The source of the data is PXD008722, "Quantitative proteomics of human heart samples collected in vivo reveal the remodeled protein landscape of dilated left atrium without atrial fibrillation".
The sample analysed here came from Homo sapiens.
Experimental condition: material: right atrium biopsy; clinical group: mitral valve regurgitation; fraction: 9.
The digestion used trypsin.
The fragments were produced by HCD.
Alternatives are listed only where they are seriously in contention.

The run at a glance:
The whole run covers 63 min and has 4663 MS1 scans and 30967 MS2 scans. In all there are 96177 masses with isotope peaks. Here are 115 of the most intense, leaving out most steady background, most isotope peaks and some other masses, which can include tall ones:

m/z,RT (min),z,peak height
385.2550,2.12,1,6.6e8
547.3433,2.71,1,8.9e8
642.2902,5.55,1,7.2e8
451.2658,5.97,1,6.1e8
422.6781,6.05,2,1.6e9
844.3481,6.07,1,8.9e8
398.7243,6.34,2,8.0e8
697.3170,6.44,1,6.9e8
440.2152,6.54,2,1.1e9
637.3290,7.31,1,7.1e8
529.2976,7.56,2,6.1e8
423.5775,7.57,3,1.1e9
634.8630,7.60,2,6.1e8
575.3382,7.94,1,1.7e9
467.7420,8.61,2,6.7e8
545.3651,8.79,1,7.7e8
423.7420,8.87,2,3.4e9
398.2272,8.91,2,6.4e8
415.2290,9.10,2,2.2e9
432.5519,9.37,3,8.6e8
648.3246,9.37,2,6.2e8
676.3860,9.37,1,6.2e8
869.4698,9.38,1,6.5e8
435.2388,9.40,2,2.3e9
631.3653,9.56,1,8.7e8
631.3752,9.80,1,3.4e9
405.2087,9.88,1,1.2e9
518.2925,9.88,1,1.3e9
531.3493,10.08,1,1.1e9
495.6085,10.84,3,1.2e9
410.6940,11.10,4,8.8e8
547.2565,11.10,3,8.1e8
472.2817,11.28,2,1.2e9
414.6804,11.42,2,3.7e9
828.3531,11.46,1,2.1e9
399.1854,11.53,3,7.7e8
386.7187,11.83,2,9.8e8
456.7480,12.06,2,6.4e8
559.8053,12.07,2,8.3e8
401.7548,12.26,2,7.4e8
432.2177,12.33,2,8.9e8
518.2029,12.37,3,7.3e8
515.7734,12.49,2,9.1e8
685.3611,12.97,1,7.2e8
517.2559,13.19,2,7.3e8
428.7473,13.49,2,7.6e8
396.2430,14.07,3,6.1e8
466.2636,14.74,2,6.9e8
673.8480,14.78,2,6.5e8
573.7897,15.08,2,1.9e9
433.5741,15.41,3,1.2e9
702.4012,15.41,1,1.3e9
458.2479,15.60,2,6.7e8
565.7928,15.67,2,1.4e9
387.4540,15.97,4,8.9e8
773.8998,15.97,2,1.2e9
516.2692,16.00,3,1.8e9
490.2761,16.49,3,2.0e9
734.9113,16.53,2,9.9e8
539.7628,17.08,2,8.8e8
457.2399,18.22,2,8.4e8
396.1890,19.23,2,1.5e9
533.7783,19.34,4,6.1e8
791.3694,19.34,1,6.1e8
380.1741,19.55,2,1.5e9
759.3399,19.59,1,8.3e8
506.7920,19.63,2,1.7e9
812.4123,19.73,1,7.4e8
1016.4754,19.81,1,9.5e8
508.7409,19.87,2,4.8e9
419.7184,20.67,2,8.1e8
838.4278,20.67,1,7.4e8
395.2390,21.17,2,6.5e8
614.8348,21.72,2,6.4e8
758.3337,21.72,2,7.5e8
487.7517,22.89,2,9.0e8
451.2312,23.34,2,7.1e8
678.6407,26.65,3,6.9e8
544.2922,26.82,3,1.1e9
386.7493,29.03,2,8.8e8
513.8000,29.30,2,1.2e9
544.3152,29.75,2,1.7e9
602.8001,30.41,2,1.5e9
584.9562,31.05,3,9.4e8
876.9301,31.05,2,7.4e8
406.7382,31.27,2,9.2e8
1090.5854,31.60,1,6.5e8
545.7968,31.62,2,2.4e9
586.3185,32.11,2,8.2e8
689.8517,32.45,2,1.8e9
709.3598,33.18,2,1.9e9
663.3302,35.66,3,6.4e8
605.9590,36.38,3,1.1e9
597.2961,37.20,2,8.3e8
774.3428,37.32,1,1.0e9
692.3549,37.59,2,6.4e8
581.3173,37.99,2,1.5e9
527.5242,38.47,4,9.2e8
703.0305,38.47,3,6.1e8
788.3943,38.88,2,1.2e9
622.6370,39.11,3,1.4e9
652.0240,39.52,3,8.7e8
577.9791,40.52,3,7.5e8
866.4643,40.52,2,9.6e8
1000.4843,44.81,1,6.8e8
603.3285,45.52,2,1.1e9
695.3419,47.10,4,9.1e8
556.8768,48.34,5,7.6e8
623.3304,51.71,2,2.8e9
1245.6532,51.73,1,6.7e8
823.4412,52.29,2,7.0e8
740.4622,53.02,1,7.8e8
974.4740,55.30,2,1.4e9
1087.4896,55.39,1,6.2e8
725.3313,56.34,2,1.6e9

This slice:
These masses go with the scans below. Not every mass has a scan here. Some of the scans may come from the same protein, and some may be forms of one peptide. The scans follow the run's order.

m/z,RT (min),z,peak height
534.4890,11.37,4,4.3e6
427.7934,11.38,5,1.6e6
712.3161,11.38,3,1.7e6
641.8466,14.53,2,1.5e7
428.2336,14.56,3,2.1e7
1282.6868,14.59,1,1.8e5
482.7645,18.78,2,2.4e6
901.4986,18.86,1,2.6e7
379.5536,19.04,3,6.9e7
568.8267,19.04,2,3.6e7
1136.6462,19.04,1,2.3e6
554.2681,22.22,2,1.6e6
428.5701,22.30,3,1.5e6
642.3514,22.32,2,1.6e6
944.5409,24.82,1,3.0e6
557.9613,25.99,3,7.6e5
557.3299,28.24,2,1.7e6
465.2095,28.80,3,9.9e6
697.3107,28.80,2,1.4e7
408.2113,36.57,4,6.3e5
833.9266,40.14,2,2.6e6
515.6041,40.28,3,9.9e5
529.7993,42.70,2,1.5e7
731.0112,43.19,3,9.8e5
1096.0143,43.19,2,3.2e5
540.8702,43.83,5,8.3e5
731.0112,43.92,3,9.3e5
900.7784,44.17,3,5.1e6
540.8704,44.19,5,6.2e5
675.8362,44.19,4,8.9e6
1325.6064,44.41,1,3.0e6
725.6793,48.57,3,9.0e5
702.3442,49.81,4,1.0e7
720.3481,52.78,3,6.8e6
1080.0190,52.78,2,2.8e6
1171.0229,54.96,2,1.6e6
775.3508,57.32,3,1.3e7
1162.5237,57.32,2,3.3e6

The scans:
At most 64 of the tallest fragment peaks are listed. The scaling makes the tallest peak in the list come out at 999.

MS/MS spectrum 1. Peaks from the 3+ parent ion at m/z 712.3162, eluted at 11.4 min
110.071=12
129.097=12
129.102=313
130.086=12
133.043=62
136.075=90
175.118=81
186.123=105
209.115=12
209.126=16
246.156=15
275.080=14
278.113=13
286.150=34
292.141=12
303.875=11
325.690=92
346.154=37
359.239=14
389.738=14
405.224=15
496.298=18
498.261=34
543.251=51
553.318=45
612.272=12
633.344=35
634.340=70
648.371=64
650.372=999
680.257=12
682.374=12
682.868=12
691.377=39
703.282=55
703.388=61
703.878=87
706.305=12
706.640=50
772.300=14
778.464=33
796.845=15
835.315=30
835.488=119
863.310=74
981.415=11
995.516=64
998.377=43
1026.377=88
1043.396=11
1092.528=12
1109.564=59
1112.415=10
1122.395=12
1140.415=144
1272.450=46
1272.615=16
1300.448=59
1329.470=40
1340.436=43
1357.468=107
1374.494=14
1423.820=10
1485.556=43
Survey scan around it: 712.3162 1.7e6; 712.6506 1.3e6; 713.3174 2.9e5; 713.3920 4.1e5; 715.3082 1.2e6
Explained peaks: {"110.071": "immonium H", "133.043": "immonium C(cam)", "136.075": "immonium Y", "175.118": "y_1", "186.123": "int(GK)", "246.156": "y_2", "275.080": "int(NC[Carbamidomethyl])", "278.113": "int(YN)", "286.150": "b_2", "292.141": "int(PGH)", "325.690": "y_6(2+)", "346.154": "int(C[Carbamidomethyl]GK)", "359.239": "y_3", "389.738": "y_7(2+)", "405.224": "int(PGHL)", "496.298": "y_4", "498.261": "y_9(2+)", "543.251": "b_4", "553.318": "y_5", "633.344": "y_6-NH3", "650.372": "y_6", "703.282": "b_5", "706.305": "precursor-H2O(3+)", "706.640": "precursor-NH3(3+)", "778.464": "y_7", "796.845": "y_13(2+)", "835.315": "a_6", "835.488": "y_8", "863.310": "b_6", "995.516": "y_9", "998.377": "a_7", "1026.377": "b_7", "1092.528": "y_10-NH3", "1109.564": "y_10", "1112.415": "a_8", "1140.415": "b_8", "1272.450": "a_9", "1272.615": "y_11", "1300.448": "b_9", "1329.470": "a_10", "1340.436": "b_10-NH3", "1357.468": "b_10", "1485.556": "b_11"}
Call: EREQC[Carbamidomethyl]C[Carbamidomethyl]YNC[Carbamidomethyl]GKPGHLAR - 0.99
Source protein: CCHC-type zinc finger nucleic acid binding protein (CNBP, P62633)

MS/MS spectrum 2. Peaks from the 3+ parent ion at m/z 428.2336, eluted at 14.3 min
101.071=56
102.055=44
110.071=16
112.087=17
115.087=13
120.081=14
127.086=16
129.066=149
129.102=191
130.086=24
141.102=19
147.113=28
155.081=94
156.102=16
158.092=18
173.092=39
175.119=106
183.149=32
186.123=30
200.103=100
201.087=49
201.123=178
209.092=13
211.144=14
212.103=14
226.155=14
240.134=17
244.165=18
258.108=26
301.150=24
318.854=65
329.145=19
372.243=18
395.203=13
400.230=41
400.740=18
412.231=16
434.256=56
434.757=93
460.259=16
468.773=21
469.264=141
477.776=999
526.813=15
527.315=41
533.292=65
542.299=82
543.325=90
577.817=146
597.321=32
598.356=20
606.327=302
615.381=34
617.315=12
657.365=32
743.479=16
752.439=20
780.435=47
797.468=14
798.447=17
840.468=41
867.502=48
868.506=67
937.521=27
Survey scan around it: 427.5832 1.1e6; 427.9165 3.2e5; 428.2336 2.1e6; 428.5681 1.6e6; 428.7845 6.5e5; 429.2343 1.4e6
Explained peaks: {"101.071": "a_2", "102.055": "immonium E", "112.087": "immonium R-NH3", "127.086": "int(PG-CO)", "129.066": "b_2", "155.081": "int(PG)", "158.092": "y_1-NH3", "173.092": "int(AE-CO)", "175.119": "y_1", "200.103": "b_3", "201.087": "int(AE)", "201.123": "int(SL)", "258.108": "int(GAE)", "301.150": "a_4", "329.145": "b_4", "400.740": "y_7(2+)", "412.231": "int(PGTR)", "468.773": "y_9-H2O(2+)", "469.264": "y_9-NH3(2+)", "477.776": "y_9(2+)", "533.292": "y_10-H2O(2+)", "542.299": "y_10(2+)", "543.325": "y_5", "577.817": "y_11(2+)", "597.321": "y_12-H2O(2+)", "606.327": "y_12(2+)", "840.468": "y_8-NH3", "937.521": "y_9-NH3"}
Call: AGAEPGTRPSLAR - 0.99
Source protein: Myosin light chain kinase 3 (MYLK3, Q32MK0)

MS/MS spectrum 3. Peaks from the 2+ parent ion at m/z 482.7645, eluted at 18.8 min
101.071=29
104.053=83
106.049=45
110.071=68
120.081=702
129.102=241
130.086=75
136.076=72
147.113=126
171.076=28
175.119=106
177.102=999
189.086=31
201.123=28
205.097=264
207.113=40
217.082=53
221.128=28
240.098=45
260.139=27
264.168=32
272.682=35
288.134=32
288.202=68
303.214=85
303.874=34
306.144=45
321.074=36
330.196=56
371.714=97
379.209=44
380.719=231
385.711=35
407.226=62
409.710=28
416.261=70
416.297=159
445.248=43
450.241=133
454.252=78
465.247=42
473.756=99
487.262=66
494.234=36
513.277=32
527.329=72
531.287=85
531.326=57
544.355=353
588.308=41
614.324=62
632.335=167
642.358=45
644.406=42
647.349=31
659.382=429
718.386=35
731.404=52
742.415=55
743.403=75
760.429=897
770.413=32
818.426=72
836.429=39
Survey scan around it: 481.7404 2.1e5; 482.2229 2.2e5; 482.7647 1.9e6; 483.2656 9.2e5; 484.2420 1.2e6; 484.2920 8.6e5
Explained peaks: {"101.071": "immonium Q", "120.081": "immonium F", "129.102": "y_1-H2O", "130.086": "y_1-NH3", "147.113": "y_1", "177.102": "a_2", "189.086": "int(TD-CO)", "205.097": "b_2", "217.082": "int(TD)", "264.168": "y_4-NH3(2+)", "272.682": "y_4(2+)", "288.134": "b_3-H2O", "303.214": "y_2", "306.144": "b_3", "330.196": "y_5(2+)", "371.714": "y_6-H2O(2+)", "380.719": "y_6(2+)", "409.710": "b_7(2+)", "416.297": "y_3", "445.248": "y_7-H2O(2+)", "454.252": "y_7(2+)", "473.756": "precursor-H2O(2+)", "513.277": "int(DQLR)", "527.329": "y_4-NH3", "544.355": "y_4", "642.358": "y_5-NH3", "659.382": "y_5", "742.415": "y_6-H2O", "743.403": "y_6-NH3", "760.429": "y_6"}
Call: GFTDQLRK - 0.99
Source protein: Protein argonaute-3 (AGO3, Q9H9G7)

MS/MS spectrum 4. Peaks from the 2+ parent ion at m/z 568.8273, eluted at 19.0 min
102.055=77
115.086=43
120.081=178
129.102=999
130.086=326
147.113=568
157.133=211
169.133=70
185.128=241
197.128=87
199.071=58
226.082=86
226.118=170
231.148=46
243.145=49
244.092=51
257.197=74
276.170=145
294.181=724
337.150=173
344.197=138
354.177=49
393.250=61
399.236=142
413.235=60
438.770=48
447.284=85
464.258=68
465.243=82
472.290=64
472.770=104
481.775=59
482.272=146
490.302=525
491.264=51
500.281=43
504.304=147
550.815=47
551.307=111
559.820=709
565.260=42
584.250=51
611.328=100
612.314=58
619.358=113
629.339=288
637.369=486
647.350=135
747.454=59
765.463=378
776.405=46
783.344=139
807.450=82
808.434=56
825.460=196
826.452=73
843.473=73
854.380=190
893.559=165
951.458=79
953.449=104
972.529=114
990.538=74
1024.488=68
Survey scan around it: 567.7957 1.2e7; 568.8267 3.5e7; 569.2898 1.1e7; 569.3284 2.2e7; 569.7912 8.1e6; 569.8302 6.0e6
Explained peaks: {"102.055": "a_1", "120.081": "immonium F", "129.102": "y_1-H2O", "130.086": "y_1-NH3", "147.113": "y_1", "169.133": "int(PV-CO)", "197.128": "int(PV)", "226.082": "b_2-H2O", "243.145": "int(NK)", "244.092": "b_2", "257.197": "int(KK)", "276.170": "y_2-H2O", "294.181": "y_2", "344.197": "int(FPV)", "354.177": "b_3-H2O", "393.250": "y_3", "413.235": "b_7-H2O(2+)", "438.770": "y_7-NH3(2+)", "447.284": "y_7(2+)", "472.290": "y_4-H2O", "482.272": "b_4-H2O", "490.302": "y_4", "491.264": "int(FPVF)", "500.281": "b_4", "504.304": "y_8(2+)", "559.820": "precursor-H2O(2+)", "619.358": "a_5", "629.339": "b_5-H2O", "637.369": "y_5", "647.350": "b_5", "765.463": "y_6", "825.460": "b_7-H2O", "826.452": "b_7-NH3", "843.473": "b_7", "893.559": "y_7", "972.529": "b_8-H2O", "990.538": "b_8"}
Call: ENKKFPVFK - 0.99
Source protein: Cystatin-B (CSTB, P04080)
Further peaks fit a co-eluting peptide: IAVAAQNC[Carbamidomethyl]YK, charge 2, m/z 569.29; its peaks: b_2 185.128, y_4 584.250, y_6 783.344, y_7 854.380, y_8 953.449, y_9 1024.488

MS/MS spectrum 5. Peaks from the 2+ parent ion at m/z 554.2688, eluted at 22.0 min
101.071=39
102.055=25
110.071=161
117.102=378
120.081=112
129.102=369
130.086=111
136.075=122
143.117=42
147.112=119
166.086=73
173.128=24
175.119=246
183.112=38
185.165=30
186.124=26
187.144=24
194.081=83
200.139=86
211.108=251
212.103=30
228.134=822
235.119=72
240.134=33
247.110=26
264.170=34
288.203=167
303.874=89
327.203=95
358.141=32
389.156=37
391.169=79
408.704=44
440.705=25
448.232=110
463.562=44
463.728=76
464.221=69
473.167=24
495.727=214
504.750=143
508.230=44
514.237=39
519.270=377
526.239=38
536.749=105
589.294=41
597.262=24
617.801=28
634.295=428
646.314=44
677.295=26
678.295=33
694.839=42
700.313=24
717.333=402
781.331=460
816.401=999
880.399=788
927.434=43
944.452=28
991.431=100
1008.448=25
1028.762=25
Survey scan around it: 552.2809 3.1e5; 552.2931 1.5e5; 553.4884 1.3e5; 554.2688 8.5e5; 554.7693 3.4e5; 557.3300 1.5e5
Explained peaks: {"101.071": "immonium Q", "175.119": "y_1", "200.139": "a_2", "211.108": "b_2-NH3", "228.134": "b_2", "247.110": "int(VM[Oxidation])", "288.203": "y_2", "327.203": "b_3", "391.169": "y_6(2+)", "408.704": "y_7-CH4SO(2+)", "440.705": "y_7(2+)", "448.232": "y_3", "495.727": "y_8-H2O(2+)", "519.270": "y_4", "634.295": "y_5", "717.333": "y_6-CH4SO", "781.331": "y_6", "816.401": "y_7-CH4SO", "880.399": "y_7", "991.431": "y_8-NH3"}
Call: VQVM[Oxidation]DAC[Carbamidomethyl]LR - 0.99
Source protein: RING-box protein 2 (RNF7, Q9UBF6)

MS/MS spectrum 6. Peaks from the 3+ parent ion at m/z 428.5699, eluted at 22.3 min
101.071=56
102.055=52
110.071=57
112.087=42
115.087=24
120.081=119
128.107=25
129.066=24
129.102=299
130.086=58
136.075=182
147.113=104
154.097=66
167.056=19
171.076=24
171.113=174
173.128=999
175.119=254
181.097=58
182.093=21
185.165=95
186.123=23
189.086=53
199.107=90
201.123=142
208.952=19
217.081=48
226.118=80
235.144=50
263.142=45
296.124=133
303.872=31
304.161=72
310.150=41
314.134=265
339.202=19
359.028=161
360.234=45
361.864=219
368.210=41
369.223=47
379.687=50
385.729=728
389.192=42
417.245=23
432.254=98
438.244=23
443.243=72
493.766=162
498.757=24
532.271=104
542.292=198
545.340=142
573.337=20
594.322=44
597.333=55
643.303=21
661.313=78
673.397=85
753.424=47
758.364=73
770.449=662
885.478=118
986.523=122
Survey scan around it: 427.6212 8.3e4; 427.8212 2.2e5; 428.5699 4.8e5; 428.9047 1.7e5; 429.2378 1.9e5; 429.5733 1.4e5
Explained peaks: {"101.071": "immonium Q", "102.055": "immonium E", "112.087": "immonium R-NH3", "171.113": "int(PT-CO)", "173.128": "a_2", "175.119": "y_1", "181.097": "int(PT-H2O)", "189.086": "int(TD-CO)", "199.107": "int(PT)", "201.123": "b_2", "217.081": "int(TD)", "226.118": "int(PQ)", "296.124": "int(PTD-H2O)", "304.161": "y_2", "314.134": "int(PTD)", "339.202": "int(PQL)", "361.864": "y_9(3+)", "385.729": "y_6(2+)", "432.254": "y_3", "443.243": "y_7(2+)", "493.766": "y_8(2+)", "542.292": "y_9(2+)", "545.340": "y_4", "673.397": "y_5", "753.424": "y_6-NH3", "770.449": "y_6", "885.478": "y_7", "986.523": "y_8"}
Call: SLPTDPQLKER - 0.99
Source protein: GRAM domain-containing protein 4 (GRAMD4, Q6IC98)

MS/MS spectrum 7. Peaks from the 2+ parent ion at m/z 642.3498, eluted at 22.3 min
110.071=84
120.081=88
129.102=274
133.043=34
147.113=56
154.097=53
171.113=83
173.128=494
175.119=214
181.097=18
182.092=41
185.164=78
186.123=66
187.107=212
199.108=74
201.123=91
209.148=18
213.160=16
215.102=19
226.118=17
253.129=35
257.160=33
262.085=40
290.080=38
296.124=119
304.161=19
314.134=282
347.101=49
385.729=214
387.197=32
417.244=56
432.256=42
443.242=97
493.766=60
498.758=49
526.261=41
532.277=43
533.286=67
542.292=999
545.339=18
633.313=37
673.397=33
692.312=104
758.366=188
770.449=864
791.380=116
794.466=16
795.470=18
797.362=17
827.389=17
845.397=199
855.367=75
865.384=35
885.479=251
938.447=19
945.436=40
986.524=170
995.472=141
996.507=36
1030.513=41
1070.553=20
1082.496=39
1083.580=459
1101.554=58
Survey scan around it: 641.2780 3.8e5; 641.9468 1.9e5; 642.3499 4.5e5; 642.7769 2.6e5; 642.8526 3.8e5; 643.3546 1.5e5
Same neutral mass as scan 6, in a different charge state and at about the same time. Recurring here: scan 6's y_5, y_6, y_6(2+), y_7, y_7(2+), y_8, y_8(2+) and y_9(2+).
Explained peaks: {"171.113": "int(PT-CO)", "173.128": "a_2", "175.119": "y_1", "181.097": "int(PT-H2O)", "199.108": "int(PT)", "201.123": "b_2", "226.118": "int(PQ)", "296.124": "int(PTD-H2O)", "304.161": "y_2", "314.134": "int(PTD)", "385.729": "y_6(2+)", "432.256": "y_3", "443.242": "y_7(2+)", "493.766": "y_8(2+)", "533.286": "y_9-H2O(2+)", "542.292": "y_9(2+)", "545.339": "y_4", "673.397": "y_5", "770.449": "y_6", "885.479": "y_7", "986.524": "y_8", "1083.580": "y_9"}
Call: SLPTDPQLKER - 0.99
Source protein: GRAM domain-containing protein 4 (GRAMD4, Q6IC98)
Further peaks fit a co-eluting peptide: C[Carbamidomethyl]EGFVC[Carbamidomethyl]AQTGR, charge 2, m/z 642.78; its peaks: b_2 290.080, b_3 347.101, y_6 692.312, y_7 791.380, y_8 938.447, y_9 995.472

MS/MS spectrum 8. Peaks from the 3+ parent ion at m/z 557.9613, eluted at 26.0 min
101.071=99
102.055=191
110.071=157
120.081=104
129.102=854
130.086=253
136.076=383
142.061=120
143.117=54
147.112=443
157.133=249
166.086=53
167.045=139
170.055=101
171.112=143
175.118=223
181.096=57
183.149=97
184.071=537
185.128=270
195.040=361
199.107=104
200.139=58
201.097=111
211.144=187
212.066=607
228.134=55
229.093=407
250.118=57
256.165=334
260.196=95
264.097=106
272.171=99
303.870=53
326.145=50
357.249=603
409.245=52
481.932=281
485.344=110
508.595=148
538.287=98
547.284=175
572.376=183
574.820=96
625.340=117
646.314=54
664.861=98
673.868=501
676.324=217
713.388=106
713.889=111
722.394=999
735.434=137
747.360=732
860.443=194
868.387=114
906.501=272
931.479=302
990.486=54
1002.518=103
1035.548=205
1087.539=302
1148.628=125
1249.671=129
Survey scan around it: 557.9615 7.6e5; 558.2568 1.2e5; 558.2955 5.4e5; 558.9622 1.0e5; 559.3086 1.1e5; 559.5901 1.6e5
Explained peaks: {"102.055": "immonium E", "129.102": "y_1-H2O", "130.086": "y_1-NH3", "136.076": "immonium Y", "147.112": "y_1", "171.112": "int(PT-CO)", "181.096": "int(PT-H2O)", "183.149": "int(PL-CO)", "199.107": "int(PT)", "201.097": "a_2", "211.144": "int(PL)", "212.066": "b_2-NH3", "229.093": "b_2", "260.196": "y_2", "326.145": "b_3", "357.249": "y_3", "409.245": "int(PPTL)", "481.932": "y_13(3+)", "485.344": "y_4", "538.287": "int(PPTLE)", "572.376": "y_5", "574.820": "y_10(2+)", "625.340": "y_11(2+)", "664.861": "y_12-H2O(2+)", "673.868": "y_12(2+)", "713.388": "y_13-H2O(2+)", "713.889": "y_13-H2O(2+)+i", "722.394": "y_13(2+)", "735.434": "y_6", "906.501": "y_8", "1035.548": "y_9", "1148.628": "y_10", "1249.671": "y_11"}
Call: NNPPTLEGNYSKPLK - 0.99
Source protein: Serine/threonine-protein kinase 24 (STK24, Q9Y6E0)

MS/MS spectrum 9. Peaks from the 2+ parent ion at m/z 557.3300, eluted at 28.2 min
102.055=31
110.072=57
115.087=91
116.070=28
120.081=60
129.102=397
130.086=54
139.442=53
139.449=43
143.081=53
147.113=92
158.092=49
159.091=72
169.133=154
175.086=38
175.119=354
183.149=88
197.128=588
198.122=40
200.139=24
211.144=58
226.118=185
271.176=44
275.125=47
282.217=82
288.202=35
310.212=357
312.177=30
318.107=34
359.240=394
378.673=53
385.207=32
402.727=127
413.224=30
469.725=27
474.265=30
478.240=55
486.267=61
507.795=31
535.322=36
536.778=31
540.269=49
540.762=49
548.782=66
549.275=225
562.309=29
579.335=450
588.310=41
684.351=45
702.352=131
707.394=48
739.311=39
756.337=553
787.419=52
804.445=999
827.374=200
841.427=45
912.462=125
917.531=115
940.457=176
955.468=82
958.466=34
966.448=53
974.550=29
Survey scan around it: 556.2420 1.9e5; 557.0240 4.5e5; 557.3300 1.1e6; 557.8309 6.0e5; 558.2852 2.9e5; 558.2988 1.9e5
Explained peaks: -
Call: no peptide assigned

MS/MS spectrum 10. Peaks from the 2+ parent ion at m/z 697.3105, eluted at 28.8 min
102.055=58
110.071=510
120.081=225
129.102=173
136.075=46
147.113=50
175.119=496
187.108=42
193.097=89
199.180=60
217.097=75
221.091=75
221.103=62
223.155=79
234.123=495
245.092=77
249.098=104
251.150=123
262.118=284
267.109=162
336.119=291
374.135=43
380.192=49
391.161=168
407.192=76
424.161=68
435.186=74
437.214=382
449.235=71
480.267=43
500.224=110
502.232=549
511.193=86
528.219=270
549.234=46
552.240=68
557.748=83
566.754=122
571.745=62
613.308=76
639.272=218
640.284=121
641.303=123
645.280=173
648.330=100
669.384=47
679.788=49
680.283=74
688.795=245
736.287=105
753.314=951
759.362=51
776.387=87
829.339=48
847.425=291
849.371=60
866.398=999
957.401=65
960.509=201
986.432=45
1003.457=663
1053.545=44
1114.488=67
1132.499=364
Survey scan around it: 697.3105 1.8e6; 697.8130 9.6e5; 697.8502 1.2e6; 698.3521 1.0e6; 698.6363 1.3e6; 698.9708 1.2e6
Explained peaks: {"102.055": "immonium E", "110.071": "immonium H", "120.081": "immonium F", "175.119": "y_1", "223.155": "int(HL-CO)", "234.123": "a_2", "245.092": "b_2-NH3", "249.098": "int(EH-H2O)", "251.150": "int(HL)", "262.118": "b_2", "267.109": "int(EH)", "374.135": "b_3-NH3", "380.192": "int(EHL)", "391.161": "b_3", "437.214": "y_3", "500.224": "a_4", "502.232": "y_8(2+)", "511.193": "b_4-NH3", "528.219": "b_4", "552.240": "y_4", "557.748": "y_9-H2O(2+)", "566.754": "y_9(2+)", "613.308": "a_5", "639.272": "y_5", "640.284": "y_10(2+)", "641.303": "b_5", "688.795": "precursor-NH3(2+)", "736.287": "y_6-NH3", "753.314": "y_6", "849.371": "y_7-NH3", "866.398": "y_7", "957.401": "b_8", "986.432": "y_8-NH3", "1003.457": "y_8", "1114.488": "y_9-H2O", "1132.499": "y_9"}
Call: NFEHLNSDFDR - 0.99
Source protein: NADP-dependent malic enzyme (ME1, P48163)
Further peaks fit a co-eluting peptide: GYDVIAQAQSGTGK, charge 2, m/z 697.85; its peaks: y_1 147.113, b_2 221.091, b_3 336.119, b_4 435.186, y_5 449.235, y_7 648.330, y_8 776.387, y_9 847.425, y_10 960.509

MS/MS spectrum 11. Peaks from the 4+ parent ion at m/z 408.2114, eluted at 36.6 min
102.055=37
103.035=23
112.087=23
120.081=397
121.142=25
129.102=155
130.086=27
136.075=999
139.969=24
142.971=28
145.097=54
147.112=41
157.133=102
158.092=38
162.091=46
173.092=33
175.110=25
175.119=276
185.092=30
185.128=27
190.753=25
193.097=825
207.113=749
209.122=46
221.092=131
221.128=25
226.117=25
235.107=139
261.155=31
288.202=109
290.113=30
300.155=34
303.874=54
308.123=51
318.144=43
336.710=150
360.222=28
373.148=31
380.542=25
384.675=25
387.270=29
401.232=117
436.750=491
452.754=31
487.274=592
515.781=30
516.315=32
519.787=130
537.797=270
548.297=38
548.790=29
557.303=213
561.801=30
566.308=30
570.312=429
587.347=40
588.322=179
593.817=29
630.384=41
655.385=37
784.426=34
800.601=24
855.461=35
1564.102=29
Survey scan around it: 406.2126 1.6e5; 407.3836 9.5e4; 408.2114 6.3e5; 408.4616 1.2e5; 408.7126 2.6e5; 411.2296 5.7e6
Explained peaks: {"102.055": "immonium E", "112.087": "immonium R-NH3", "120.081": "immonium F", "136.075": "immonium Y", "145.097": "int(TA-CO)", "158.092": "y_1-NH3", "173.092": "int(TA)", "175.119": "y_1", "193.097": "a_2", "207.113": "int(SF-CO)", "221.092": "b_2", "235.107": "int(SF)", "290.113": "b_3-H2O", "308.123": "b_3", "336.710": "y_5(2+)", "387.270": "y_3", "401.232": "y_6(2+)", "436.750": "y_7(2+)", "487.274": "y_8(2+)", "516.315": "y_4", "537.797": "y_9(2+)", "588.322": "y_10(2+)", "655.385": "y_5-NH3", "784.426": "y_6-NH3", "855.461": "y_7-NH3"}
Call: GYSFTTTAEREIVR - 0.98
Source protein: Actin, cytoplasmic 2 (ACTG1, P63261) (or a close relative)

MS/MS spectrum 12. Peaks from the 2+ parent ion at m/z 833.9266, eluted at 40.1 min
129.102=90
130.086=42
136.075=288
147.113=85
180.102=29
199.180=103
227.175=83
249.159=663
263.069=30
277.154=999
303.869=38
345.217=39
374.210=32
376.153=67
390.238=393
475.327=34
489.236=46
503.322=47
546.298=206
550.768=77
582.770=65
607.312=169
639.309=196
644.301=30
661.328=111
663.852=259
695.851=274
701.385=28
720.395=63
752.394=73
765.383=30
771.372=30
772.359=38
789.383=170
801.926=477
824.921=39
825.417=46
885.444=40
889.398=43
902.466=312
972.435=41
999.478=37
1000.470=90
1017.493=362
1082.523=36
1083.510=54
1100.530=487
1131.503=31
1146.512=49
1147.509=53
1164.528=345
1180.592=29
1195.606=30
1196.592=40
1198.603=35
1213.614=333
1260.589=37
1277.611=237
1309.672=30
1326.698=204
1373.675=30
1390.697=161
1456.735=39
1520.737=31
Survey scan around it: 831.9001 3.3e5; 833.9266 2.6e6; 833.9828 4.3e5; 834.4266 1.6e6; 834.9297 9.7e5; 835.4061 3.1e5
Explained peaks: {"129.102": "y_1-H2O", "130.086": "y_1-NH3", "136.075": "immonium Y", "147.113": "y_1", "199.180": "int(LL-CO)", "227.175": "int(LL)", "249.159": "a_2", "263.069": "int(M[Oxidation]D)", "277.154": "b_2", "374.210": "int(LLM[Oxidation])", "376.153": "int(LM[Oxidation]D)", "390.238": "b_3", "475.327": "a_4", "489.236": "int(LLM[Oxidation]D)", "503.322": "b_4", "546.298": "y_4", "550.768": "y_9-CH4SO(2+)", "582.770": "y_9(2+)", "607.312": "y_10-CH4SO(2+)", "639.309": "y_10(2+)", "644.301": "y_5-NH3", "661.328": "y_5", "663.852": "y_11-CH4SO(2+)", "695.851": "y_11(2+)", "701.385": "b_6-CH4SO", "720.395": "y_12-CH4SO(2+)", "752.394": "y_12(2+)", "765.383": "b_6", "771.372": "y_6-H2O", "772.359": "y_6-NH3", "789.383": "y_6", "801.926": "precursor-CH4SO(2+)", "824.921": "precursor-H2O(2+)", "825.417": "precursor-NH3(2+)", "885.444": "y_7-NH3", "902.466": "y_7", "999.478": "y_8-H2O", "1000.470": "y_8-NH3", "1017.493": "y_8", "1100.530": "y_9-CH4SO", "1146.512": "y_9-H2O", "1147.509": "y_9-NH3", "1164.528": "y_9", "1213.614": "y_10-CH4SO", "1260.589": "y_10-NH3", "1277.611": "y_10", "1326.698": "y_11-CH4SO", "1373.675": "b_11-H2O", "1390.697": "y_11", "1456.735": "b_12-CH4SO", "1520.737": "b_12"}
Call: YLLLM[Oxidation]DLQDRNEK - 0.99
Source protein: NADP-dependent malic enzyme (ME1, P48163)

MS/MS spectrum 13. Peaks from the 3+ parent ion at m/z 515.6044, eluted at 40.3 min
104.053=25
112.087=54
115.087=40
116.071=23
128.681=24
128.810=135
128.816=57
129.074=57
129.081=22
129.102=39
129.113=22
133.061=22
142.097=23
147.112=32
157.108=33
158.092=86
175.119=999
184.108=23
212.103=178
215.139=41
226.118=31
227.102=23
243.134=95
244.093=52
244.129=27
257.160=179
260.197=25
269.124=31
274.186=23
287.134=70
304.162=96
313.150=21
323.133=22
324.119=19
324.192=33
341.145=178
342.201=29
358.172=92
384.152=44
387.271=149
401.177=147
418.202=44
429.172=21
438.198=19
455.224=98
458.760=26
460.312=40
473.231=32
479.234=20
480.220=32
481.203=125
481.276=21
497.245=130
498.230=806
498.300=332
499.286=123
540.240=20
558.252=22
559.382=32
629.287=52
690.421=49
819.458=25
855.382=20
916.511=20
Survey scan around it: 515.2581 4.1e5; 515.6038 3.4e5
Explained peaks: {"104.053": "immonium M", "129.102": "y_1-H2O", "147.112": "y_1", "244.093": "b_2", "260.197": "y_2", "458.760": "y_8(2+)", "460.312": "y_4", "540.240": "b_5-H2O", "558.252": "b_5", "559.382": "y_5", "629.287": "b_6", "690.421": "y_6", "819.458": "y_7", "855.382": "b_8", "916.511": "y_8"}
Call: DQDKAAPEMVSLLK - 0.90
Source protein: Glutaryl-CoA dehydrogenase, mitochondrial (GCDH, Q92947)

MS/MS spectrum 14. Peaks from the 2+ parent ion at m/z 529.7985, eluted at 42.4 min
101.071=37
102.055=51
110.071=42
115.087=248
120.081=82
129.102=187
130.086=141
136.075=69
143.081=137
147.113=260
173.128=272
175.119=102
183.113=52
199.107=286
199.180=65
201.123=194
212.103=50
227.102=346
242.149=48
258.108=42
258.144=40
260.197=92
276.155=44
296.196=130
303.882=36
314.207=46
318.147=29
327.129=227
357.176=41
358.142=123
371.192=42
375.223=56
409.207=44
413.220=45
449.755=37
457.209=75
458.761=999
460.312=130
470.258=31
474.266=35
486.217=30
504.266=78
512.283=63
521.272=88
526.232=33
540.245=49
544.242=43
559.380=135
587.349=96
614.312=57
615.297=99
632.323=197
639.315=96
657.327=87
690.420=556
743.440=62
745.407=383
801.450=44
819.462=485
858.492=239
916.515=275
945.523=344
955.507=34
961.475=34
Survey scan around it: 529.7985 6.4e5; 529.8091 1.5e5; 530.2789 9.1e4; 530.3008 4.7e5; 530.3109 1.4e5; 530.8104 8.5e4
Compared with scan 13, the neutral mass is about 486.21 Da lighter. The peaks in common include scan 13's y_1, y_2, y_4, y_5, y_6, y_7, y_8 and y_8(2+). Moved by the same mass: that scan's b_6 to 143.081 (b_2 here).
Explained peaks: {"102.055": "immonium E", "115.087": "a_2", "129.102": "y_1-H2O", "130.086": "y_1-NH3", "143.081": "b_2", "147.113": "y_1", "199.107": "int(PE-CO)", "227.102": "int(PE)", "260.197": "y_2", "318.147": "int(MVS)", "358.142": "int(PEM)", "449.755": "y_8-H2O(2+)", "457.209": "int(PEMV)", "458.761": "y_8(2+)", "460.312": "y_4", "544.242": "int(PEMVS)", "559.380": "y_5", "657.327": "int(PEMVSL)", "690.420": "y_6", "801.450": "y_7-H2O", "819.462": "y_7", "916.515": "y_8"}
Call: AAPEMVSLLK - 0.99
Source protein: Glutaryl-CoA dehydrogenase, mitochondrial (GCDH, Q92947)
Further peaks fit a co-eluting peptide: LSLLQEVEK, charge 2, m/z 529.81; its peaks: b_2 201.123, y_2 276.155, b_3 314.207, y_3 375.223, y_4 504.266, y_5 632.323, y_6 745.407, y_7 858.492, y_8 945.523

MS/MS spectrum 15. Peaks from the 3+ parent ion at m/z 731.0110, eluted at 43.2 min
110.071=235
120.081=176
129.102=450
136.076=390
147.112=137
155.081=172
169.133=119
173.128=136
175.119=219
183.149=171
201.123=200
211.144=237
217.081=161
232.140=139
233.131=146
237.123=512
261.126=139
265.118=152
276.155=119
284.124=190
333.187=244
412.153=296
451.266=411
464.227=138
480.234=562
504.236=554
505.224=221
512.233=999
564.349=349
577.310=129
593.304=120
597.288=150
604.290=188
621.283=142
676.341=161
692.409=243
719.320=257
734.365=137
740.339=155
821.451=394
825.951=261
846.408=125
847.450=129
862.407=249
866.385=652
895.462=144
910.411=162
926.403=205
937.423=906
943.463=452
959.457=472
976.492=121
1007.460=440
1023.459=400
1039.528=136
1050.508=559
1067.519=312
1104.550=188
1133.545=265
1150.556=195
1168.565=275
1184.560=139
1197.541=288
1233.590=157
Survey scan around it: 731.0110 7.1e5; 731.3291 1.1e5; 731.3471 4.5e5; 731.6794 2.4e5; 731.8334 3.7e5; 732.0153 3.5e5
Explained peaks: {"110.071": "immonium H", "173.128": "a_2", "175.119": "y_1", "201.123": "b_2", "232.140": "y_2", "284.124": "int(PGE)", "333.187": "y_3", "451.266": "b_4", "480.234": "y_9-CH4SO(2+)", "512.233": "y_9(2+)", "564.349": "b_5", "593.304": "y_5", "676.341": "y_6-CH4SO", "692.409": "b_6", "740.339": "y_6", "821.451": "b_7", "862.407": "y_8-CH4SO", "926.403": "y_8", "959.457": "y_9-CH4SO", "1023.459": "y_9", "1039.528": "a_9", "1067.519": "b_9", "1150.556": "b_10-H2O", "1168.565": "b_10"}
Call: ISIHIQEMDTPGEM[Oxidation]LM[Oxidation]TGR - 0.95
Source protein: Myosin light chain kinase 3 (MYLK3, Q32MK0)
Further peaks fit a co-eluting peptide: TYM[Oxidation]LAFDVNDEK, charge 2, m/z 731.33; its peaks: y_1 147.112, b_2 265.118, y_2 276.155, b_3 412.153, y_4 505.224, y_5 604.290, y_6 719.320, y_7 866.385, y_8 937.423, y_9 1050.508, y_10 1197.541

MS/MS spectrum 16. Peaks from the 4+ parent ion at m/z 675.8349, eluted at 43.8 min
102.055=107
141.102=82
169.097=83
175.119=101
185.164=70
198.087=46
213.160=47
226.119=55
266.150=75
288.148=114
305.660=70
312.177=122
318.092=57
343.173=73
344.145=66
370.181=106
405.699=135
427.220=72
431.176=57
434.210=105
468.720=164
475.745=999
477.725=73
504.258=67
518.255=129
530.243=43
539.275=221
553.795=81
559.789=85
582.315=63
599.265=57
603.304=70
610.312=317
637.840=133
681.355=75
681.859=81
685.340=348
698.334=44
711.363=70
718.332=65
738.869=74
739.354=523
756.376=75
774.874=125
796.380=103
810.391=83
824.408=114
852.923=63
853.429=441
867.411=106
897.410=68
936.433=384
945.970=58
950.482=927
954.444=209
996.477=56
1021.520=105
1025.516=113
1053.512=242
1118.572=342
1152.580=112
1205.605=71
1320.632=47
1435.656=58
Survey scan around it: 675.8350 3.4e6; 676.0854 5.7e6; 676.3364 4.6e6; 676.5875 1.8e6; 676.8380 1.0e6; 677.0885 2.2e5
Explained peaks: {"102.055": "immonium E", "141.102": "int(PA-CO)", "169.097": "int(PA)", "175.119": "y_1", "185.164": "int(VL-CO)", "213.160": "int(VL)", "226.119": "int(PGA)", "266.150": "int(PAP)", "288.148": "b_2", "305.660": "b_6(2+)", "312.177": "y_2", "318.092": "int(DDS)", "343.173": "y_5(2+)", "344.145": "int(LDD)", "370.181": "b_7(2+)", "405.699": "b_8(2+)", "427.220": "y_7(2+)", "431.176": "int(LDDS)", "434.210": "b_9(2+)", "468.720": "b_10-H2O(2+)", "475.745": "y_8(2+)", "477.725": "b_10(2+)", "518.255": "b_11-H2O(2+)", "539.275": "b_5", "559.789": "y_10(2+)", "582.315": "a_6", "603.304": "y_11(2+)", "610.312": "b_6", "685.340": "y_5", "711.363": "a_7", "718.332": "y_13(2+)", "739.354": "b_7", "756.376": "y_6", "774.874": "y_14(2+)", "810.391": "b_8", "824.408": "y_15(2+)", "853.429": "y_7", "867.411": "b_9", "936.433": "b_10-H2O", "945.970": "y_18(2+)", "950.482": "y_8", "954.444": "b_10", "1021.520": "y_9", "1025.516": "a_11", "1053.512": "b_11", "1118.572": "y_10", "1152.580": "b_12", "1205.605": "y_11", "1320.632": "y_12", "1435.656": "y_13"}
Call: RMPPGAEAGSVVLDDSPAPPAPFEHR - 0.99
Source protein: Myosin light chain kinase 3 (MYLK3, Q32MK0)

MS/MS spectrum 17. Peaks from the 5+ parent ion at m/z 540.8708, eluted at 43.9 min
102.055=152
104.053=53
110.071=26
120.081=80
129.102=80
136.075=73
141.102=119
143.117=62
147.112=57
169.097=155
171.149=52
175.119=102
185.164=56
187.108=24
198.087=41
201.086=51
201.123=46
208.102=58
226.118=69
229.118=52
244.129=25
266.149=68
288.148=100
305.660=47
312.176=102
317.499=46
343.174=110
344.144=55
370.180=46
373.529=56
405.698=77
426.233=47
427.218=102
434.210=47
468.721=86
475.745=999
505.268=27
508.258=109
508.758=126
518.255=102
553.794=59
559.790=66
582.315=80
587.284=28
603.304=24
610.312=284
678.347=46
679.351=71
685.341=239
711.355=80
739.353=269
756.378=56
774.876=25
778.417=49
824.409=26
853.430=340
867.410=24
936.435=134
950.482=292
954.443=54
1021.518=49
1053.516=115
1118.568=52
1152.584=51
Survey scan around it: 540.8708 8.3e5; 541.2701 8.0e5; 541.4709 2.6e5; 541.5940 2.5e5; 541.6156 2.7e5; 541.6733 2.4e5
Same neutral mass as scan 16, in a different charge state and at about the same time. Recurring here: scan 16's y_8, y_8(2+), y_9, y_10, y_10(2+), y_11(2+), y_14(2+) and y_15(2+).
Explained peaks: {"102.055": "immonium E", "104.053": "immonium M", "110.071": "immonium H", "120.081": "immonium F", "141.102": "int(PA-CO)", "169.097": "int(PA)", "175.119": "y_1", "187.108": "int(SV)", "201.086": "int(AE)", "226.118": "int(PGA)", "229.118": "y_5(3+)", "244.129": "int(GSV)", "266.149": "int(PAP)", "288.148": "b_2", "305.660": "b_6(2+)", "312.176": "y_2", "317.499": "y_8(3+)", "343.174": "y_5(2+)", "344.144": "int(LDD)", "370.180": "b_7(2+)", "373.529": "y_10(3+)", "405.698": "b_8(2+)", "427.218": "y_7(2+)", "434.210": "b_9(2+)", "468.721": "b_10-H2O(2+)", "475.745": "y_8(2+)", "518.255": "b_11-H2O(2+)", "559.790": "y_10(2+)", "582.315": "a_6", "603.304": "y_11(2+)", "610.312": "b_6", "685.341": "y_5", "711.355": "a_7", "739.353": "b_7", "756.378": "y_6", "774.876": "y_14(2+)", "824.409": "y_15(2+)", "853.430": "y_7", "867.410": "b_9", "936.435": "b_10-H2O", "950.482": "y_8", "954.443": "b_10", "1021.518": "y_9", "1053.516": "b_11", "1118.568": "y_10", "1152.584": "b_12"}
Call: RMPPGAEAGSVVLDDSPAPPAPFEHR - 0.99
Source protein: Myosin light chain kinase 3 (MYLK3, Q32MK0)

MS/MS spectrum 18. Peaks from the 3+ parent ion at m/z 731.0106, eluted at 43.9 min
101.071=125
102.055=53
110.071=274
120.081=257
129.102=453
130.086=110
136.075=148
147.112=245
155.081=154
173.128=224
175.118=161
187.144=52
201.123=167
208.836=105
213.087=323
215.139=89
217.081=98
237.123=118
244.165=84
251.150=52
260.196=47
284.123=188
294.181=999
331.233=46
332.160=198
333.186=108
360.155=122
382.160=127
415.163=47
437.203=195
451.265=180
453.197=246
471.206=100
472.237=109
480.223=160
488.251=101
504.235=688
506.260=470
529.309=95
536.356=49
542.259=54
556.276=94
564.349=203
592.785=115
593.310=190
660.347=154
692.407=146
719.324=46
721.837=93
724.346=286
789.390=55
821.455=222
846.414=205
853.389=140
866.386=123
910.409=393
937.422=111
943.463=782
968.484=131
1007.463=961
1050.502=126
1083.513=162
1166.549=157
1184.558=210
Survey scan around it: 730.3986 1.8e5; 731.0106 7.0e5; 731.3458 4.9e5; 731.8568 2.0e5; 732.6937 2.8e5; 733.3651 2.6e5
The same precursor as scan 15. A modification may sit on another residue here, which would move the fragments between the two sites. Shared peaks include that scan's b_2, b_4, b_5, b_6, b_7, y_1, y_3 and y_5.
Explained peaks: {"101.071": "immonium Q", "102.055": "immonium E", "110.071": "immonium H", "155.081": "int(PG)", "173.128": "a_2", "175.118": "y_1", "201.123": "b_2", "217.081": "int(DT)", "251.150": "int(IH)", "284.123": "int(PGE)", "333.186": "y_3", "415.163": "int(PGEM)", "451.265": "b_4", "472.237": "y_9-CH4SO(2+)", "480.223": "y_4", "504.235": "y_9(2+)", "529.309": "y_5-CH4SO", "536.356": "a_5", "542.259": "b_9(2+)", "564.349": "b_5", "592.785": "b_10(2+)", "593.310": "y_5", "660.347": "y_6-CH4SO", "692.407": "b_6", "724.346": "y_6", "789.390": "y_7-CH4SO", "821.455": "b_7", "846.414": "y_8-CH4SO", "853.389": "y_7", "910.409": "y_8", "943.463": "y_9-CH4SO", "968.484": "b_8", "1007.463": "y_9", "1083.513": "b_9", "1166.549": "b_10-H2O", "1184.558": "b_10"}
Call: ISIHIQEM[Oxidation]DTPGEMLM[Oxidation]TGR - 0.99
Source protein: Myosin light chain kinase 3 (MYLK3, Q32MK0)

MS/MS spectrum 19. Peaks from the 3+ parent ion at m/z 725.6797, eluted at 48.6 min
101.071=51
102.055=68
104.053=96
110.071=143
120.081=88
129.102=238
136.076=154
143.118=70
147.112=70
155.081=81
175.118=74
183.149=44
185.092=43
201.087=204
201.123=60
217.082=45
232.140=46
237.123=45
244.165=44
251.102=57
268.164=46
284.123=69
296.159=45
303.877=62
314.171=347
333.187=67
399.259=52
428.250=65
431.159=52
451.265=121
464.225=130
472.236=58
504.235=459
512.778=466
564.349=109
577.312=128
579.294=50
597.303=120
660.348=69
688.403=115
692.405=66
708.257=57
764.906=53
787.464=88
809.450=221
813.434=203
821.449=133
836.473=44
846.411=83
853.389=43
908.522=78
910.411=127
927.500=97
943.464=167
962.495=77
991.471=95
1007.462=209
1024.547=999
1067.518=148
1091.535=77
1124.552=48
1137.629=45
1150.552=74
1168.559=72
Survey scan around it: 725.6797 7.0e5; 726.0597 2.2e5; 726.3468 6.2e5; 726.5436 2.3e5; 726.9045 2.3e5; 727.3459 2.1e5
Relative to scan 18, this peptide measures about 15.99 Da lighter. The peaks in common include scan 18's b_6, b_7, y_1, y_3, y_7, y_8, y_9 and y_9(2+). Shifted by that mass: that scan's b_9 to 1067.518, b_10 to 1168.559, y_4 to 464.225, y_5 to 577.312.
Explained peaks: {"101.071": "immonium Q", "102.055": "immonium E", "104.053": "immonium M", "110.071": "immonium H", "175.118": "y_1", "201.123": "b_2", "232.140": "y_2", "284.123": "int(PGE)", "333.187": "y_3", "431.159": "int(PGEM[Oxidation])", "451.265": "b_4", "464.225": "y_4", "472.236": "y_9-CH4SO(2+)", "504.235": "y_9(2+)", "564.349": "b_5", "577.312": "y_5", "660.348": "y_6-CH4SO", "692.405": "b_6", "821.449": "b_7", "846.411": "y_8-CH4SO", "853.389": "y_7", "910.411": "y_8", "943.464": "y_9-CH4SO", "1007.462": "y_9", "1067.518": "b_9", "1150.552": "b_10-H2O", "1168.559": "b_10"}
Call: ISIHIQEMDTPGEM[Oxidation]LMTGR - 0.99
Source protein: Myosin light chain kinase 3 (MYLK3, Q32MK0)
Further peaks fit a co-eluting peptide: EALIPPAMTVPSPK, charge 2, m/z 725.90; its peaks: y_1 147.112, b_2 201.087, y_2 244.165, b_3 314.171, y_4 428.250, y_9 927.500, y_10 1024.547, y_11 1137.629

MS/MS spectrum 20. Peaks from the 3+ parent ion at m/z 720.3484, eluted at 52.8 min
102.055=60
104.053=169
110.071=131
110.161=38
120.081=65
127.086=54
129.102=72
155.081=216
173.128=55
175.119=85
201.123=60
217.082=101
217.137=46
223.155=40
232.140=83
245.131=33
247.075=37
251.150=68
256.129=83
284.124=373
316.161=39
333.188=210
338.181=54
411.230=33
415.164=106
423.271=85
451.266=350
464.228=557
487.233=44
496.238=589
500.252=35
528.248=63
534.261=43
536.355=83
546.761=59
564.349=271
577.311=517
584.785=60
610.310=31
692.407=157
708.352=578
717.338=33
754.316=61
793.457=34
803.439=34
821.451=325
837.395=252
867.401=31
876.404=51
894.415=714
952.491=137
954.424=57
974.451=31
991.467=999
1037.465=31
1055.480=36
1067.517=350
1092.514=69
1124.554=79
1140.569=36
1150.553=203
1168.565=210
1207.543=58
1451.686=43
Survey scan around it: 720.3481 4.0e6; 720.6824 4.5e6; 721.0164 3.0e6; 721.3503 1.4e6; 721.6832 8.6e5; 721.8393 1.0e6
Against scan 19, the neutral mass is about 15.99 Da lighter. Recurring here: scan 19's b_7, b_9, b_10, y_1, y_2, y_3, y_4 and y_5. Moved by the same mass, divided by the ion's charge: scan 19's y_7 to 837.395, y_8 to 894.415, y_9 to 991.467, y_9(2+) to 496.238.
Explained peaks: {"102.055": "immonium E", "104.053": "immonium M", "110.071": "immonium H", "127.086": "int(PG-CO)", "155.081": "int(PG)", "173.128": "a_2", "175.119": "y_1", "201.123": "b_2", "217.082": "int(DT)", "217.137": "int(ML-CO)", "223.155": "int(IH-CO)", "232.140": "y_2", "245.131": "int(ML)", "247.075": "int(MD)", "251.150": "int(IH)", "256.129": "int(TPG)", "284.124": "int(PGE)", "316.161": "y_3-NH3", "333.188": "y_3", "338.181": "int(SIH)", "411.230": "b_7(2+)", "415.164": "int(PGEM)", "423.271": "a_4", "451.266": "b_4", "464.228": "y_4", "487.233": "y_9-H2O(2+)", "496.238": "y_9(2+)", "528.248": "int(PGEML)", "534.261": "b_9(2+)", "536.355": "a_5", "546.761": "y_10(2+)", "564.349": "b_5", "577.311": "y_5", "584.785": "b_10(2+)", "692.407": "b_6", "708.352": "y_6", "717.338": "b_13-H2O(2+)", "793.457": "a_7", "803.439": "b_7-H2O", "821.451": "b_7", "837.395": "y_7", "876.404": "y_8-H2O", "894.415": "y_8", "952.491": "b_8", "974.451": "y_9-NH3", "991.467": "y_9", "1067.517": "b_9", "1092.514": "y_10", "1140.569": "a_10", "1150.553": "b_10-H2O", "1168.565": "b_10", "1207.543": "y_11", "1451.686": "b_13"}
Call: ISIHIQEMDTPGEMLMTGR - 0.99
Source protein: Myosin light chain kinase 3 (MYLK3, Q32MK0)

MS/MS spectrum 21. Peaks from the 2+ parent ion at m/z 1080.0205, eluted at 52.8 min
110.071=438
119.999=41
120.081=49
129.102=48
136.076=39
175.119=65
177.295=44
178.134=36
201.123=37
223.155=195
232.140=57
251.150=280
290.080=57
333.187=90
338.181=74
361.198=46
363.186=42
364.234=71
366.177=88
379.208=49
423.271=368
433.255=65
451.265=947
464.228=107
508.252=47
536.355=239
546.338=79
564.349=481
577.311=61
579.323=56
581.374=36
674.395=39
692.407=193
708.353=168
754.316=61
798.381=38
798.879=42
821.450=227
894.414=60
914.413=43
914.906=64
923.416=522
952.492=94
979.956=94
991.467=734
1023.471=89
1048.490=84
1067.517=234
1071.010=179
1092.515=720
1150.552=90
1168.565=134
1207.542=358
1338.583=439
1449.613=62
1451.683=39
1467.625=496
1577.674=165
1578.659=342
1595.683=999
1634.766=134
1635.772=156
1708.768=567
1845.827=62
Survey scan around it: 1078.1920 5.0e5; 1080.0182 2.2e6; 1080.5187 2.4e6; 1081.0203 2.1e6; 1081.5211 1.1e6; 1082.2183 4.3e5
The same neutral mass as scan 20, in a different charge state and at about the same time. Shared peaks include that scan's y_3, y_4, y_5, y_6, y_8, y_9, y_10 and y_11.
Explained peaks: {"110.071": "immonium H", "175.119": "y_1", "201.123": "b_2", "223.155": "int(IH-CO)", "232.140": "y_2", "251.150": "int(IH)", "333.187": "y_3", "338.181": "int(SIH)", "364.234": "int(IHI)", "379.208": "int(HIQ)", "423.271": "a_4", "433.255": "b_4-H2O", "451.265": "b_4", "464.228": "y_4", "508.252": "int(HIQE)", "536.355": "a_5", "546.338": "b_5-H2O", "564.349": "b_5", "577.311": "y_5", "674.395": "b_6-H2O", "692.407": "b_6", "708.353": "y_6", "821.450": "b_7", "894.414": "y_8", "914.413": "y_16-H2O(2+)", "914.906": "y_16-NH3(2+)", "923.416": "y_16(2+)", "952.492": "b_8", "979.956": "y_17(2+)", "991.467": "y_9", "1023.471": "y_18(2+)", "1067.517": "b_9", "1071.010": "precursor-H2O(2+)", "1092.515": "y_10", "1150.552": "b_10-H2O", "1168.565": "b_10", "1207.542": "y_11", "1338.583": "y_12", "1449.613": "y_13-H2O", "1451.683": "b_13", "1467.625": "y_13", "1577.674": "y_14-H2O", "1578.659": "y_14-NH3", "1595.683": "y_14", "1708.768": "y_15", "1845.827": "y_16"}
Call: ISIHIQEMDTPGEMLMTGR - 0.99
Source protein: Myosin light chain kinase 3 (MYLK3, Q32MK0)

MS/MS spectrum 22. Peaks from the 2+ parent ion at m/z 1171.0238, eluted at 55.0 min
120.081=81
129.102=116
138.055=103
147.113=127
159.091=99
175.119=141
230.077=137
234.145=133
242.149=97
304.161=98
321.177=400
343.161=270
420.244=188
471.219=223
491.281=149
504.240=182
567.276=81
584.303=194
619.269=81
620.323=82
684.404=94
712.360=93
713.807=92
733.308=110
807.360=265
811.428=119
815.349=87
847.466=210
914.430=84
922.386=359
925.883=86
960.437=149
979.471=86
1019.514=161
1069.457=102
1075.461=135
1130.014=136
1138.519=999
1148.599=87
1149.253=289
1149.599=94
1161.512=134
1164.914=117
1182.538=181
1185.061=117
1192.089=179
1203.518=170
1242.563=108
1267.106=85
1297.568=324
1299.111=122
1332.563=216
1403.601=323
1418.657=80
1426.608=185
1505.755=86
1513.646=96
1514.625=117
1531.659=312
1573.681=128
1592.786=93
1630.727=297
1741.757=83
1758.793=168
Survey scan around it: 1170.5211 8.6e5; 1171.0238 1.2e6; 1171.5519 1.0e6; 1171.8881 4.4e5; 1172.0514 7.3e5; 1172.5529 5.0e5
Explained peaks: {"120.081": "immonium F", "129.102": "y_1-H2O", "147.113": "y_1", "234.145": "y_2", "321.177": "y_3", "420.244": "y_4", "491.281": "y_5", "620.323": "y_6", "713.807": "b_12(2+)", "807.360": "b_7", "914.430": "y_8", "922.386": "b_8", "979.471": "y_9-CH4SO", "1069.457": "b_9", "1138.519": "precursor-CH4SO(2+)", "1161.512": "precursor-H2O(2+)", "1182.538": "b_10", "1297.568": "b_11", "1418.657": "y_12", "1426.608": "b_12", "1573.681": "b_13"}
Call: VRGSEYDDFLDEFM[Oxidation]EAVSSK via the M+1 peak - 0.99
Source protein: NADP-dependent malic enzyme (ME1, P48163)

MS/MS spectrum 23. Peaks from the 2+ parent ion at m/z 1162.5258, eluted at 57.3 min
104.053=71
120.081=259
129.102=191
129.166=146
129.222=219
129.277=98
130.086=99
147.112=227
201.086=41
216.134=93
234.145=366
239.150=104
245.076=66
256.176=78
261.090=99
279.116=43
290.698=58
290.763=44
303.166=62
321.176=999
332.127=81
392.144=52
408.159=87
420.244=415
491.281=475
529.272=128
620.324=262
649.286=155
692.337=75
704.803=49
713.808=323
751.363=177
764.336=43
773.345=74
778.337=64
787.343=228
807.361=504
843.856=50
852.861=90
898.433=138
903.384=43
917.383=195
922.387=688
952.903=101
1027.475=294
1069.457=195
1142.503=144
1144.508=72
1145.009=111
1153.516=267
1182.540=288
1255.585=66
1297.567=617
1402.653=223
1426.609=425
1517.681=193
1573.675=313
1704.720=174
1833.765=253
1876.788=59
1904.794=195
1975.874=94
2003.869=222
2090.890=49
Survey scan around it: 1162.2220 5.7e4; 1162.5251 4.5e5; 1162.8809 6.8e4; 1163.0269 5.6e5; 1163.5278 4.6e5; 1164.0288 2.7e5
Explained peaks: {"104.053": "immonium M", "120.081": "immonium F", "129.102": "y_1-H2O", "130.086": "y_1-NH3", "147.112": "y_1", "201.086": "int(EA)", "216.134": "y_2-H2O", "234.145": "y_2", "239.150": "b_2-NH3", "245.076": "int(DE)", "256.176": "b_2", "261.090": "int(ME)", "279.116": "int(FM)", "303.166": "y_3-H2O", "321.176": "y_3", "332.127": "int(MEA)", "392.144": "int(DEF)", "408.159": "int(EFM)", "420.244": "y_4", "491.281": "y_5", "529.272": "b_5", "620.324": "y_6", "649.286": "b_11(2+)", "692.337": "b_6", "704.803": "b_12-H2O(2+)", "713.808": "b_12(2+)", "751.363": "y_7", "778.337": "b_13-H2O(2+)", "787.343": "b_13(2+)", "807.361": "b_7", "843.856": "b_14-H2O(2+)", "852.861": "b_14(2+)", "898.433": "y_8", "917.383": "b_15(2+)", "922.387": "b_8", "952.903": "b_16(2+)", "1027.475": "y_9", "1069.457": "b_9", "1142.503": "y_10", "1153.516": "precursor-H2O(2+)", "1182.540": "b_10", "1255.585": "y_11", "1297.567": "b_11", "1402.653": "y_12", "1426.609": "b_12", "1517.681": "y_13", "1573.675": "b_13", "1704.720": "b_14", "1833.765": "b_15", "1904.794": "b_16", "1975.874": "a_17", "2003.869": "b_17", "2090.890": "b_18"}
Call: VRGSEYDDFLDEFMEAVSSK - 0.99
Source protein: NADP-dependent malic enzyme (ME1, P48163)

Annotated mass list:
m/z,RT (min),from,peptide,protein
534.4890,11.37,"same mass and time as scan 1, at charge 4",EREQC[Carbamidomethyl]C[Carbamidomethyl]YNC[Carbamidomethyl]GKPGHLAR,CNBP
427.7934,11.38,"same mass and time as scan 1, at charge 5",EREQC[Carbamidomethyl]C[Carbamidomethyl]YNC[Carbamidomethyl]GKPGHLAR,CNBP
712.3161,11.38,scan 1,EREQC[Carbamidomethyl]C[Carbamidomethyl]YNC[Carbamidomethyl]GKPGHLAR,CNBP
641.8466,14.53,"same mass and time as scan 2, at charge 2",AGAEPGTRPSLAR,MYLK3
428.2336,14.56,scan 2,AGAEPGTRPSLAR,MYLK3
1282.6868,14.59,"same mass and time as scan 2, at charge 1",AGAEPGTRPSLAR,MYLK3
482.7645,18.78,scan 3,GFTDQLRK,AGO3
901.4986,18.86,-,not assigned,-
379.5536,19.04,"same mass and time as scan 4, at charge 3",ENKKFPVFK,CSTB
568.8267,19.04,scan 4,ENKKFPVFK,CSTB
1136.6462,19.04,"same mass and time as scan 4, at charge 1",ENKKFPVFK,CSTB
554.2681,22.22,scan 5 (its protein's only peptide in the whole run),VQVM[Oxidation]DAC[Carbamidomethyl]LR,RNF7 (rests on one peptide)
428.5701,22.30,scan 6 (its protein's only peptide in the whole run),SLPTDPQLKER,GRAMD4 (rests on one peptide)
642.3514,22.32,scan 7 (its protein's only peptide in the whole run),SLPTDPQLKER,GRAMD4 (rests on one peptide)
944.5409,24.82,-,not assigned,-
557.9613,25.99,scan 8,NNPPTLEGNYSKPLK,STK24
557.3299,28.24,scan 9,not assigned,-
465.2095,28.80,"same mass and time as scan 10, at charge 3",NFEHLNSDFDR,ME1
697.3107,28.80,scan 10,NFEHLNSDFDR,ME1
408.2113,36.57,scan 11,GYSFTTTAEREIVR,ACTG1 (or a close relative)
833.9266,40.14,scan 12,YLLLM[Oxidation]DLQDRNEK,ME1
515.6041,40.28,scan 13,DQDKAAPEMVSLLK,GCDH
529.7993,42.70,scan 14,AAPEMVSLLK,GCDH
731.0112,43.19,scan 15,ISIHIQEMDTPGEM[Oxidation]LM[Oxidation]TGR,MYLK3
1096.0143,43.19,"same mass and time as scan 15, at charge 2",ISIHIQEMDTPGEM[Oxidation]LM[Oxidation]TGR,MYLK3
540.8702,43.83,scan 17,RMPPGAEAGSVVLDDSPAPPAPFEHR,MYLK3
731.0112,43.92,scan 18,ISIHIQEM[Oxidation]DTPGEMLM[Oxidation]TGR,MYLK3
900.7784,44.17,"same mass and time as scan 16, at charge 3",RMPPGAEAGSVVLDDSPAPPAPFEHR,MYLK3
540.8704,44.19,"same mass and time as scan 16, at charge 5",RMPPGAEAGSVVLDDSPAPPAPFEHR,MYLK3
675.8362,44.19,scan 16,RMPPGAEAGSVVLDDSPAPPAPFEHR,MYLK3
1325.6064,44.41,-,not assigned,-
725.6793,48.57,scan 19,ISIHIQEMDTPGEM[Oxidation]LMTGR,MYLK3
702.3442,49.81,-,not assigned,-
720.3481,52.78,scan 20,ISIHIQEMDTPGEMLMTGR,MYLK3
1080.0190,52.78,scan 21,ISIHIQEMDTPGEMLMTGR,MYLK3
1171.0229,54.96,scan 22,VRGSEYDDFLDEFM[Oxidation]EAVSSK via the M+1 peak,ME1
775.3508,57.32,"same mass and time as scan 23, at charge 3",VRGSEYDDFLDEFMEAVSSK,ME1
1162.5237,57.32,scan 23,VRGSEYDDFLDEFMEAVSSK,ME1

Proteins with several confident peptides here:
- Scans 2, 15, 16, 17, 18, 19, 20 and 21: 3 peptides of Myosin light chain kinase 3 (MYLK3, Q32MK0). These scans cover residues 335-353, 420-432 and 475-500 of its 819 residues.
- Scans 10, 12, 22 and 23: 3 peptides of NADP-dependent malic enzyme (ME1, P48163). These scans cover residues 61-84 and 216-235 of its 572 residues.
- Scans 13 and 14: 2 peptides of Glutaryl-CoA dehydrogenase, mitochondrial (GCDH, Q92947). These scans cover residues 358-371 of its 438 residues.